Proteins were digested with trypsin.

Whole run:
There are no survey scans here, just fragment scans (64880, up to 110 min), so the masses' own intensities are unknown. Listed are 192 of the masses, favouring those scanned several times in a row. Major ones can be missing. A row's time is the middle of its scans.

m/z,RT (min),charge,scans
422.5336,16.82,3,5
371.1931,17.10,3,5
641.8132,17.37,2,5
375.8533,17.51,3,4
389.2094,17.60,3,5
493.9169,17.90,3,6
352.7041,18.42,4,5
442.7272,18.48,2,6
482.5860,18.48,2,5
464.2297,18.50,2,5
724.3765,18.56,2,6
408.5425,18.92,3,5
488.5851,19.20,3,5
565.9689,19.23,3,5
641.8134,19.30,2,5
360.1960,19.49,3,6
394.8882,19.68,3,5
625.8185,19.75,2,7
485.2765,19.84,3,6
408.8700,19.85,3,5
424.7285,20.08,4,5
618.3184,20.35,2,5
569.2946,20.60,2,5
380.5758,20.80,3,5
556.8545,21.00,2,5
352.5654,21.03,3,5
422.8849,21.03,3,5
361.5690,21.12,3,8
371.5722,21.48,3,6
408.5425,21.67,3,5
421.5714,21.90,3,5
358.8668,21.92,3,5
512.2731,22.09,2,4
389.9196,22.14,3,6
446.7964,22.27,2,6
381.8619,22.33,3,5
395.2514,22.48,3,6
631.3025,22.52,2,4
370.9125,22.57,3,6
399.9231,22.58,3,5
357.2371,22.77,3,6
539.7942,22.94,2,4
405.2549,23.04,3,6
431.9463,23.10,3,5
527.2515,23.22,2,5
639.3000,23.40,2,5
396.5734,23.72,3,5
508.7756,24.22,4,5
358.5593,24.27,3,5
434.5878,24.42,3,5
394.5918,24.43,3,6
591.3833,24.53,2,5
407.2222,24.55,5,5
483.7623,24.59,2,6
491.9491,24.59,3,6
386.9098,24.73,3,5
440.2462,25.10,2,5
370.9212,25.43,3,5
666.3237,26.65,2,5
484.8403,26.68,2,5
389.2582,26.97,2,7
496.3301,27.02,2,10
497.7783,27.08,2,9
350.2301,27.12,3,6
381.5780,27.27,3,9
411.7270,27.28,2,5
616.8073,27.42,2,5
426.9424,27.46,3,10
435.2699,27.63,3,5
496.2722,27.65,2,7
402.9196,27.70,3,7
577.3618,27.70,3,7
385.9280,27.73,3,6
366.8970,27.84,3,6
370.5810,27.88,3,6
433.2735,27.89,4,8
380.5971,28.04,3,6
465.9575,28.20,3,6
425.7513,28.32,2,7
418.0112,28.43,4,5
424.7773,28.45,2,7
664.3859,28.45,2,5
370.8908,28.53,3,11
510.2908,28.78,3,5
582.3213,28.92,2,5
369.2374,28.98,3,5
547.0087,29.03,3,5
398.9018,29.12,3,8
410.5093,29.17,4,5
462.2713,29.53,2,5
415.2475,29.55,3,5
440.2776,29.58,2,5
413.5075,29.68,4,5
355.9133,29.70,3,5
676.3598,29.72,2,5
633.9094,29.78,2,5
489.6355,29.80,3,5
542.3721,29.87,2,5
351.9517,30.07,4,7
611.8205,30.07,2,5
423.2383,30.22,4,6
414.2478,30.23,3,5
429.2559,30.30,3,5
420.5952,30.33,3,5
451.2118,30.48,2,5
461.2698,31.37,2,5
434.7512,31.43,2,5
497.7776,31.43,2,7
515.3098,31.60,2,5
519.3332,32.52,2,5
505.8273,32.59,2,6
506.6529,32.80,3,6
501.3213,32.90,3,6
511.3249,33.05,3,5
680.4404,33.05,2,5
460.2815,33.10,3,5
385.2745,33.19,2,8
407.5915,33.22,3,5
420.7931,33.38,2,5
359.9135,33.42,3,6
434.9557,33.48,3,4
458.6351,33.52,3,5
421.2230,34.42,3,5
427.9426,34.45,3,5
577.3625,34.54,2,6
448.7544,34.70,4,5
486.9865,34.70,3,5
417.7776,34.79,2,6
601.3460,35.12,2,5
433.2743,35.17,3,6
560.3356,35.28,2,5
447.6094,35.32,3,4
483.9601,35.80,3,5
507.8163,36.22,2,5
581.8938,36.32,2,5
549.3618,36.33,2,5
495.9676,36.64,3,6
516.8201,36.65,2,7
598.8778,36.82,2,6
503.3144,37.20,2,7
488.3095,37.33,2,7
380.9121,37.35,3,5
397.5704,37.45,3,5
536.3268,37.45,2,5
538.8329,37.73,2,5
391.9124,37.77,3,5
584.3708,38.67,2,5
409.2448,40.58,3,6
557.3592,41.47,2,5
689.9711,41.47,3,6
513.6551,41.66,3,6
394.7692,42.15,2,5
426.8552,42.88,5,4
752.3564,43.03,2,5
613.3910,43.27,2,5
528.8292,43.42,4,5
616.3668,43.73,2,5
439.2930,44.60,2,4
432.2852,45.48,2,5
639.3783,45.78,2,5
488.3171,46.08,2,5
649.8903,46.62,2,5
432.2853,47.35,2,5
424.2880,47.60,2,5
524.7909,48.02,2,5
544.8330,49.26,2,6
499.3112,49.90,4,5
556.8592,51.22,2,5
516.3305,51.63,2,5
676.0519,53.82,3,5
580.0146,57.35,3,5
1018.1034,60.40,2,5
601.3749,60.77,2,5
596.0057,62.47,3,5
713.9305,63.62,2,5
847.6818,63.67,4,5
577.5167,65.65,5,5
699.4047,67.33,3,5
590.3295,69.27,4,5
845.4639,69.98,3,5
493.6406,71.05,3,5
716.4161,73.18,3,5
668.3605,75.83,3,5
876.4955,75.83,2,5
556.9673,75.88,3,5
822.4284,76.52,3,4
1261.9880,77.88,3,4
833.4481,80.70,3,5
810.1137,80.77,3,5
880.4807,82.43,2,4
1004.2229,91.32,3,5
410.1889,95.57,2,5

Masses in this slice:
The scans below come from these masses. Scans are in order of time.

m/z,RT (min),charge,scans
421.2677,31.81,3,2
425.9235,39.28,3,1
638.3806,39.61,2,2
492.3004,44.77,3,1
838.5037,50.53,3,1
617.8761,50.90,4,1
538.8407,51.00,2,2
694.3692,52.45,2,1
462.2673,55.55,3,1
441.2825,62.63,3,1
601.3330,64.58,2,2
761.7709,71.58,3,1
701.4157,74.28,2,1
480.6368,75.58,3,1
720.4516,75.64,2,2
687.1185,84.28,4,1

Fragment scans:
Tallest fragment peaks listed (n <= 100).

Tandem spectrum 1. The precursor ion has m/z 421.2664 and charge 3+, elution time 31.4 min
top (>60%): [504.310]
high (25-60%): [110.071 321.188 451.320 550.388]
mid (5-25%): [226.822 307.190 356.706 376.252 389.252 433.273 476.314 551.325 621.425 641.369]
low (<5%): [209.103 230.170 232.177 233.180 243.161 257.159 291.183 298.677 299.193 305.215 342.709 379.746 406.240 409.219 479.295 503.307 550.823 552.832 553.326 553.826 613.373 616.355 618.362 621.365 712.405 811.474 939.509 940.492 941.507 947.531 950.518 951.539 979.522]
Assignments: 451.320 y1 +K(+304.21); 550.388 y2 +V; 621.425 y3 +A; 379.746 y4²⁺ +H; 376.252 b1 +(+304.21)-A; 433.273 b2 +G; 504.310 b3 +A; 641.369 b4 +H; 321.188 b4²⁺; 712.405 b5 +A; 356.706 b5²⁺; 811.474 b6 +V; 406.240 b6²⁺; 476.314 a3; 613.373 a4; 209.103 internal-AH; 110.071 immonium H; 305.215 whole tag
Plausible peptides:
* (+304.21)-AGAHAVK(+304.21) - 99%

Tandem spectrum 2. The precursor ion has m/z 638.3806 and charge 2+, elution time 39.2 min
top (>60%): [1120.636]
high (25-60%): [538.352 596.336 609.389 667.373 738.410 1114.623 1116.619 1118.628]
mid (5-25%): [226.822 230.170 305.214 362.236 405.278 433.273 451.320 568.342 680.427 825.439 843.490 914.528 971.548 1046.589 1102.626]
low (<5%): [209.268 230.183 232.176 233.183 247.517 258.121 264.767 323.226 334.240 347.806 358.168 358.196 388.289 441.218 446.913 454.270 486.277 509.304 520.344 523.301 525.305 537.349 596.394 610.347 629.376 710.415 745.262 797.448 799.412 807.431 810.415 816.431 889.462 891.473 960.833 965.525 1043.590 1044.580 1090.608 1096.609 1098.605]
Assignments: 451.320 y1 +K(+304.21); 538.352 y2 +S; 609.389 y3 +A; 680.427 y4 +A; 843.490 y5 +Y; 914.528 y6 +A; 362.236 b1 +(+304.21)-G; 433.273 b2 +A; 596.336 b3 +Y; 667.373 b4 +A; 738.410 b5 +A; 825.439 b6 +S; 520.344 y2-H2O; 807.431 b6-H2O; 334.240 a1; 405.278 a2; 568.342 a3; 710.415 a5; 797.448 a6; 629.376 p-H2O²⁺; 305.214 whole tag
Plausible peptides:
* (+304.21)-GAYAASK(+304.21) - 99%

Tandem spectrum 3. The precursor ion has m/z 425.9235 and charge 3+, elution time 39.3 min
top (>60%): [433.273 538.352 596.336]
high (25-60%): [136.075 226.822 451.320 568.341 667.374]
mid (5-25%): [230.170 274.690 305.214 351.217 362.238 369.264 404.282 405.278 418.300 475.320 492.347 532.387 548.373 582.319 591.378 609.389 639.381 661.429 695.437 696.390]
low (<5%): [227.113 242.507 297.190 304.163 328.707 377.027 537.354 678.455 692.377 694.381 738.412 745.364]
The same neutral mass as scan 2, at another charge and at about the same time. The peaks in common include that scan's b1, b2, b3, b4, b5, y1, y2 and y3.
Assignments: 451.320 y1 +K(+304.21); 538.352 y2 +S; 609.389 y3 +A; 362.238 b1 +(+304.21)-G; 433.273 b2 +A; 596.336 b3 +Y; 667.374 b4 +A; 738.412 b5 +A; 591.378 y3-H2O; 405.278 a2; 568.341 a3; 639.381 a4; 136.075 immonium Y; 305.214 whole tag
Plausible peptides:
* (+304.21)-GAYAASK(+304.21) - 98%

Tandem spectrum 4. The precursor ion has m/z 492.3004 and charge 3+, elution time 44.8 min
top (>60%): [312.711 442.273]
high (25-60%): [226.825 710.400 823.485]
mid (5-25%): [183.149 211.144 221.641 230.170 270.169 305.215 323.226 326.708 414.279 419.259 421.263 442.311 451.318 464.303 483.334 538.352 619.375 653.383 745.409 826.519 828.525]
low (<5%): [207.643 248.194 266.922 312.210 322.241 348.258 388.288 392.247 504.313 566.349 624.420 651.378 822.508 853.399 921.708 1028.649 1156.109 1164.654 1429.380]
Assignments: 451.318 y1 +K(+304.21); 538.352 y2 +S; 653.383 y3 +D; 710.400 y4 +G; 823.485 y5 +I; 442.273 b1 +(+304.21)-H; 221.641 b1²⁺; 270.169 b2²⁺ +P; 326.708 b3²⁺ +I; 822.508 b5 +IG; 414.279 a1; 624.420 a3; 183.149 internal-PI-CO; 211.144 internal-PI; 305.215 whole tag
Plausible peptides:
* (+304.21)-HPIIGDSK(+304.21) - 99%

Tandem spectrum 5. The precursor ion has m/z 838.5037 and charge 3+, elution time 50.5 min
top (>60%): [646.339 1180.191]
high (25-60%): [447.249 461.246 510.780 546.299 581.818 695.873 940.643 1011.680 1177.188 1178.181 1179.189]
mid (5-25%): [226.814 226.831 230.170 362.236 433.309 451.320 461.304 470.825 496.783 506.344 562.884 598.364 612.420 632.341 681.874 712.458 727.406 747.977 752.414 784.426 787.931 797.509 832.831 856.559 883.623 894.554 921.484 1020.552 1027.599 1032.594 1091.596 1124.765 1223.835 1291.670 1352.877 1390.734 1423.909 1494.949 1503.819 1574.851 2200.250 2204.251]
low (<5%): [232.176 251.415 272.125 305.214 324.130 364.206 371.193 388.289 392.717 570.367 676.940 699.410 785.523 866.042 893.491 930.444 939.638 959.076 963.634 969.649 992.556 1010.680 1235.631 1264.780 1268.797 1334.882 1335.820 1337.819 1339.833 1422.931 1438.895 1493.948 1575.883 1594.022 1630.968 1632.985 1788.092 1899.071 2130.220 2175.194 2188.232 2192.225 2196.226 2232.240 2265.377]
Assignments: 451.320 y1 +K(+304.21); 883.623 y2 +K(+304.21); 1011.680 y3 +Q; 506.344 y3²⁺; 1124.765 y4 +L; 562.884 y4²⁺; 1223.835 y5 +V; 612.420 y5²⁺; 433.309 y1-H2O; 832.831 p-NH3³⁺; 305.214 whole tag
Plausible peptides:
* (+304.21)-HYESLDIGAVLQK(+304.21)K(+304.21) - 55%
* none of these - 45%
Likely co-fragmented peptide: (+304.21)-GVHEGHVAAEVIAGK(+304.21)K(+304.21) (3+, m/z 838.84): 461.304 b2; 598.364 b3; 727.406 b4; 784.426 b5; 921.484 b6; 940.643 y3; 1020.552 b7; 1091.596 b8; 1291.670 b10; 1352.877 y7; 1390.734 b11; 1423.909 y8; 1494.949 y9; 1503.819 b12; 1594.022 y10; 1788.092 y12

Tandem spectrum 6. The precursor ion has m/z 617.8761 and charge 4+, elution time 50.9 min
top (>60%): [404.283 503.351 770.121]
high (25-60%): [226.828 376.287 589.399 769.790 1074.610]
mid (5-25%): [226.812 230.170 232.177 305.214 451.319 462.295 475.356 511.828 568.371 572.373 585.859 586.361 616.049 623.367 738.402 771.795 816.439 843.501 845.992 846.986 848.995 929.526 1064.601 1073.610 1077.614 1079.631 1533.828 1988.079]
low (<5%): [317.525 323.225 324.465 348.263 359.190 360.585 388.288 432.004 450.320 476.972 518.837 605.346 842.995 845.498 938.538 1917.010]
Assignments: 451.319 y1 +K(+304.21); 623.367 y3 +GD; 738.402 y4 +D; 585.859 y5²⁺ +K(+304.21); 462.295 b3²⁺ +(+304.21)-K(+304.21)GE; 511.828 b4²⁺ +V; 568.371 b5²⁺ +I; 616.049 b8³⁺ +YK(+304.21)D; 305.214 whole tag; 586.361 y5²⁺ M+1
Plausible peptides:
* (+304.21)-K(+304.21)GEVIYK(+304.21)DGDK(+304.21) - 90%

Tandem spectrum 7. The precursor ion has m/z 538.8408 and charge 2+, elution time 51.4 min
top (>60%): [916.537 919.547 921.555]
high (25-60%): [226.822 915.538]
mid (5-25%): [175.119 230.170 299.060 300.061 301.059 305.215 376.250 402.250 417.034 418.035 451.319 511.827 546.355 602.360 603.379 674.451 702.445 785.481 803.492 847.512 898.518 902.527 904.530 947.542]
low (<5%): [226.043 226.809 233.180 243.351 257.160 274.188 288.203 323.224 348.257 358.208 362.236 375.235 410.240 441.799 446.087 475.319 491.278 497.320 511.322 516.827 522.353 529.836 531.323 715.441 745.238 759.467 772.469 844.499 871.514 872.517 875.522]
Assignments: 175.119 y1 +R; 274.188 y2 +V; 375.235 y3 +T; 531.323 y5 +GV; 602.360 y6 +A; 715.441 y7 +L; 362.236 b1 +(+304.21)-G; 475.319 b2 +L; 546.355 b3 +A; 603.379 b4 +G; 702.445 b5 +V; 803.492 b6 +T; 257.160 y2-NH3; 358.208 y3-NH3; 785.481 b6-H2O; 674.451 a5; 529.836 p-H2O²⁺; 305.215 whole tag
Plausible peptides:
* (+304.21)-GLAGVTVR - 99%

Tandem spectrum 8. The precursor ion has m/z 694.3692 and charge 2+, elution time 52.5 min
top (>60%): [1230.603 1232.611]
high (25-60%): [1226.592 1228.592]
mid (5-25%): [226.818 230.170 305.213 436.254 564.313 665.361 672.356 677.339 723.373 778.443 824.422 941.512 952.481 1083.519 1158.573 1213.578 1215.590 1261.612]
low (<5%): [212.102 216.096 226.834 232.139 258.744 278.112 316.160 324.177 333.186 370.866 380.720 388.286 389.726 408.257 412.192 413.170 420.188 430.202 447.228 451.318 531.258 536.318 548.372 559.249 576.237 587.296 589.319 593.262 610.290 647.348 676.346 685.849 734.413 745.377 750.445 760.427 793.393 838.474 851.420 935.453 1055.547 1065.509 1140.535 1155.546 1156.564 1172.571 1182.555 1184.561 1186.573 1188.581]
Assignments: 232.139 y2 +GR; 333.186 y3 +T; 447.228 y4 +N; 610.290 y5 +Y; 723.373 y6 +L; 824.422 y7 +T; 952.481 y8 +Q; 436.254 b1 +(+304.21)-M; 564.313 b2 +Q; 665.361 b3 +T; 778.443 b4 +L; 941.512 b5 +Y; 1055.547 b6 +N; 316.160 y3-NH3; 430.202 y4-NH3; 593.262 y5-NH3; 935.453 y8-NH3; 647.348 b3-H2O; 760.427 b4-H2O; 408.257 a1; 536.318 a2; 750.445 a4; 685.849 p-NH3²⁺; 305.213 whole tag
Plausible peptides:
* (+304.21)-MQTLYNTGR - 99%

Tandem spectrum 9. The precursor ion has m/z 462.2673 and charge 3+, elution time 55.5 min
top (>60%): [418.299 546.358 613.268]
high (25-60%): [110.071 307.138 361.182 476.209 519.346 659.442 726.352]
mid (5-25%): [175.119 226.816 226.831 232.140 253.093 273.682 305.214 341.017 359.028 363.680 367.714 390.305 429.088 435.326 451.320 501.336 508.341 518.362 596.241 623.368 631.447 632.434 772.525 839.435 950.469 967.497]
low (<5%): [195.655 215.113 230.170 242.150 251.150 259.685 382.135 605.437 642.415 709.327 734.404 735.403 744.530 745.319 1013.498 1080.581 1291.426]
Assignments: 175.119 y1 +R; 232.140 y2 +G; 361.182 y3 +E; 476.209 y4 +D; 613.268 y5 +H; 307.138 y5²⁺; 726.352 y6 +L; 363.680 y6²⁺; 839.435 y7 +L; 967.497 y8 +Q; 418.299 b1 +(+304.21)-L; 546.358 b2 +Q; 659.442 b3 +L; 772.525 b4 +L; 215.113 y2-NH3; 596.241 y5-NH3; 709.327 y6-NH3; 950.469 y8-NH3; 642.415 b3-NH3; 390.305 a1; 518.362 a2; 631.447 a3; 744.530 a4; 242.150 internal-QL; 251.150 internal-LH; 253.093 internal-HD; 382.135 internal-HDE; 110.071 immonium H; 305.214 whole tag
Plausible peptides:
* (+304.21)-LQLLHDEGR - 99%

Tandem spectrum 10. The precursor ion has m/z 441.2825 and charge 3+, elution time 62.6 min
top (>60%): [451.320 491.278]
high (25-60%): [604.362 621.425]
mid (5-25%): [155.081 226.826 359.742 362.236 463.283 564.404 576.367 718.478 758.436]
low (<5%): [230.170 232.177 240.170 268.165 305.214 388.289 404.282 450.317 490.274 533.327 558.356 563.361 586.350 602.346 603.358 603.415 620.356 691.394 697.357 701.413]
Assignments: 451.320 y1 +K(+304.21); 564.404 y2 +L; 621.425 y3 +G; 718.478 y4 +P; 359.742 y4²⁺; 362.236 b1 +(+304.21)-G; 491.278 b2 +E; 604.362 b3 +I; 701.413 b4 +P; 758.436 b5 +G; 603.415 y3-H2O; 586.350 b3-H2O; 463.283 a2; 576.367 a3; 155.081 internal-PG; 268.165 internal-IPG; 305.214 whole tag
Plausible peptides:
* (+304.21)-GEIPGLK(+304.21) - 99%

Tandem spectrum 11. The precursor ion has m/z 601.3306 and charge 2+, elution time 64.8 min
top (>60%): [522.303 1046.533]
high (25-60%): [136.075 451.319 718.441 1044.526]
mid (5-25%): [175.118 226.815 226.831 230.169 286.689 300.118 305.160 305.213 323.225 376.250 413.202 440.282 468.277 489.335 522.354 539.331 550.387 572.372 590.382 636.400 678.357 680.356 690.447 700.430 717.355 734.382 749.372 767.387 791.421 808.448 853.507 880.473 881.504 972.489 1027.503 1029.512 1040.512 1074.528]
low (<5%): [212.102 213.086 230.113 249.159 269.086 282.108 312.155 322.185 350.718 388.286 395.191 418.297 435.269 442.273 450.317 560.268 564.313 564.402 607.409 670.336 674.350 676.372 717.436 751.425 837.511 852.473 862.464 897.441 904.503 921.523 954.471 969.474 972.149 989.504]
Assignments: 175.118 y1 +R; 322.185 y2 +F; 435.269 y3 +I; 522.303 y4 +S; 734.382 y6 +PD; 468.277 b1 +(+304.21)-Y; 680.356 b3 +PD; 767.387 b4 +S; 880.473 b5 +I; 305.160 y2-NH3; 717.355 y6-NH3; 749.372 b4-H2O; 862.464 b5-H2O; 440.282 a1; 852.473 a5; 282.108 internal-PDS-H2O; 300.118 internal-PDS; 413.202 internal-PDSI; 560.268 internal-PDSIF; 136.075 immonium Y; 305.213 whole tag
Plausible peptides:
* (+304.21)-YPDSIFR - 99%
Likely co-fragmented peptide: (+304.21)-AITQYIGDNAK(+304.21) (3+, m/z 601.35): 451.319 y1; 489.335 b2; 522.354 y2; 590.382 b3; 636.400 y3; 718.441 b4; 751.425 y4; 808.448 y5; 881.504 b5

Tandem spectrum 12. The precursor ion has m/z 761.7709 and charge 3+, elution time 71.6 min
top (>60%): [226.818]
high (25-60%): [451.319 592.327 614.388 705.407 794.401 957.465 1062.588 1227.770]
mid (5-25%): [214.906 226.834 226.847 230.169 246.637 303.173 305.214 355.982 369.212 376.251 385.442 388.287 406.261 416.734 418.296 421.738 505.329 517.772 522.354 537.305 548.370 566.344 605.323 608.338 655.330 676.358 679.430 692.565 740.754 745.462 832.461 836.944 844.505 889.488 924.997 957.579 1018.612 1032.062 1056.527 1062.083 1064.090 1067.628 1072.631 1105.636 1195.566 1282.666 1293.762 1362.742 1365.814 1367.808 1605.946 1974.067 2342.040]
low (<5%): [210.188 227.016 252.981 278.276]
Assignments: 1227.770 y8; 614.388 y8²⁺; 745.462 y10²⁺ +YV; 406.261 b1 +(+304.21)-T; 537.305 b2 +M; 608.338 b3 +A; 794.401 b5 +AD; 957.465 b6 +Y; 1056.527 b7 +V; 305.214 whole tag
Plausible peptides:
* (+304.21)-TMAADYVPPK(+304.21)IELAR - 90%
Likely co-fragmented peptide: (+304.21)-ISPIELDK(+304.21) (2+, m/z 761.97): 451.319 y1; 505.329 b2; 566.344 y2; 679.430 y3; 844.505 b5; 1018.612 y6; 1105.636 y7

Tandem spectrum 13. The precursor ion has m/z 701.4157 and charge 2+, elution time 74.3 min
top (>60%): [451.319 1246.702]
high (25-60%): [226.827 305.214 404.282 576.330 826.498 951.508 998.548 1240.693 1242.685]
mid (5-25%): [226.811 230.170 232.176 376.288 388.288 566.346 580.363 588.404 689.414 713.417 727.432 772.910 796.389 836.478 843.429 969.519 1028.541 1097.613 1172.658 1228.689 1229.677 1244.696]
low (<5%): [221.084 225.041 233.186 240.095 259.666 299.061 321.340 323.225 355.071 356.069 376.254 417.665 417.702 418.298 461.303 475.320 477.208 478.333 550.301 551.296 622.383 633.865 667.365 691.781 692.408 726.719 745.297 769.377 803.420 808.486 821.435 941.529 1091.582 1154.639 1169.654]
Assignments: 451.319 y1 +K(+304.21); 566.346 y2 +D; 713.417 y3 +F; 826.498 y4 +L; 941.529 y5 +D; 998.548 y6 +G; 404.282 b1 +(+304.21)-V; 461.303 b2 +G; 576.330 b3 +D; 689.414 b4 +L; 836.478 b5 +F; 951.508 b6 +D; 808.486 y4-H2O; 376.288 a1; 692.408 p-H2O²⁺; 305.214 whole tag
Plausible peptides:
* (+304.21)-VGDLFDK(+304.21) - 99%

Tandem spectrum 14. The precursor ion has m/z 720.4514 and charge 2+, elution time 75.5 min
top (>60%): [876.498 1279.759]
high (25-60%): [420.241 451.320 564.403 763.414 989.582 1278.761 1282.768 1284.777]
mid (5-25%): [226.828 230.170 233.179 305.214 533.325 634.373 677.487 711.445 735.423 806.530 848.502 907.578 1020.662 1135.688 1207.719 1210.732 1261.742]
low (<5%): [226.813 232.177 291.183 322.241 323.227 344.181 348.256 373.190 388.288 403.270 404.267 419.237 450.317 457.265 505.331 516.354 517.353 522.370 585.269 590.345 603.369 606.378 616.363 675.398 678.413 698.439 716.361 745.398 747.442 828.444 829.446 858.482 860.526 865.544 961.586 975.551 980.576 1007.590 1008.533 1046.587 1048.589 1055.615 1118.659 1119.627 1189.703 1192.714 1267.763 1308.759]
Assignments: 451.320 y1 +K(+304.21); 564.403 y2 +I; 677.487 y3 +L; 806.530 y4 +E; 907.578 y5 +T; 1020.662 y6 +I; 420.241 b1 +(+304.21)-D; 533.325 b2 +I; 634.373 b3 +T; 763.414 b4 +E; 876.498 b5 +L; 989.582 b6 +I; 616.363 b3-H2O; 745.398 b4-H2O; 858.482 b5-H2O; 505.331 a2; 606.378 a3; 735.423 a4; 848.502 a5; 961.586 a6; 711.445 p-H2O²⁺; 344.181 internal-ITE; 457.265 internal-ITEL; 305.214 whole tag
Plausible peptides:
* (+304.21)-DITELIK(+304.21) - 99%

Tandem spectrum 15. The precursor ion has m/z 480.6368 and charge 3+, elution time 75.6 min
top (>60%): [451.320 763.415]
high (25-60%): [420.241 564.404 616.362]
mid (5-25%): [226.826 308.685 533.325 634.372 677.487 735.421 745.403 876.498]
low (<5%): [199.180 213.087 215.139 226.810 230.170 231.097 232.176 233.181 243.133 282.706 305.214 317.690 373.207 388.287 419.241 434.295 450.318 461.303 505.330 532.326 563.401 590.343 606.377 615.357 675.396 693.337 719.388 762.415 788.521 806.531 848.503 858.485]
Same neutral mass as scan 14, in a different charge state and at about the same time. The peaks in common include that scan's b2, b3, b4, b5, y1, y2, y3 and y4.
Assignments: 451.320 y1 +K(+304.21); 564.404 y2 +I; 282.706 y2²⁺; 677.487 y3 +L; 806.531 y4 +E; 420.241 b1 +(+304.21)-D; 533.325 b2 +I; 634.372 b3 +T; 763.415 b4 +E; 876.498 b5 +L; 434.295 y1-NH3; 788.521 y4-H2O; 616.362 b3-H2O; 745.403 b4-H2O; 858.485 b5-H2O; 505.330 a2; 606.377 a3; 735.421 a4; 848.503 a5; 213.087 internal-TE-H2O; 215.139 internal-IT; 231.097 internal-TE; 243.133 internal-EL; 305.214 whole tag
Plausible peptides:
* (+304.21)-DITELIK(+304.21) - 98%

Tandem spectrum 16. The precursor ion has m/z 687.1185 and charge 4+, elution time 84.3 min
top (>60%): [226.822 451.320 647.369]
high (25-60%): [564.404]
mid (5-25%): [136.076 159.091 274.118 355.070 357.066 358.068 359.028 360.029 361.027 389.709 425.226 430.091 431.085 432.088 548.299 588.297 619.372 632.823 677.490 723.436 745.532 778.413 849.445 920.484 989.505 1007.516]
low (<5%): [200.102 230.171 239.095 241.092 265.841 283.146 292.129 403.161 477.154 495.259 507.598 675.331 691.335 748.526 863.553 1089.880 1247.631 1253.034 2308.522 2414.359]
Assignments: 451.320 y1 +K(+304.21); 564.404 y2 +I; 677.490 y3 +L; 748.526 y4 +A; 863.553 y5 +D; 548.299 b3 +(+304.21)-DAG; 647.369 b4 +V; 778.413 b5 +M; 849.445 b6 +A; 920.484 b7 +A; 1007.516 b8 +S; 989.505 b8-H2O; 619.372 a4; 200.102 internal-AQ; 274.118 internal-SW; 292.129 internal-QY; 136.076 immonium Y; 159.091 immonium W
Plausible peptides:
* (+304.21)-DAGVMAASWAQYQAQDALIK(+304.21) - 99%

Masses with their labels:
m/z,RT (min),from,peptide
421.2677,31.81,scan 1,(+304.21)-AGAHAVK(+304.21)
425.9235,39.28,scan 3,(+304.21)-GAYAASK(+304.21)
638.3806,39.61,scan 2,(+304.21)-GAYAASK(+304.21)
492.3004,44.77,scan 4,(+304.21)-HPIIGDSK(+304.21)
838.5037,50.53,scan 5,(+304.21)-HYESLDIGAVLQK(+304.21)K(+304.21) (uncertain)
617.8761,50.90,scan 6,(+304.21)-K(+304.21)GEVIYK(+304.21)DGDK(+304.21)
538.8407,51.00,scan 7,(+304.21)-GLAGVTVR
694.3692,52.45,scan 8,(+304.21)-MQTLYNTGR
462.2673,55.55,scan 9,(+304.21)-LQLLHDEGR
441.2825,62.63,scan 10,(+304.21)-GEIPGLK(+304.21)
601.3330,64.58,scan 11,(+304.21)-YPDSIFR
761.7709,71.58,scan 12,(+304.21)-TMAADYVPPK(+304.21)IELAR
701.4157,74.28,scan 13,(+304.21)-VGDLFDK(+304.21)
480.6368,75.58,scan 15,(+304.21)-DITELIK(+304.21)
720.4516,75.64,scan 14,(+304.21)-DITELIK(+304.21)
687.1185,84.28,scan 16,(+304.21)-DAGVMAASWAQYQAQDALIK(+304.21)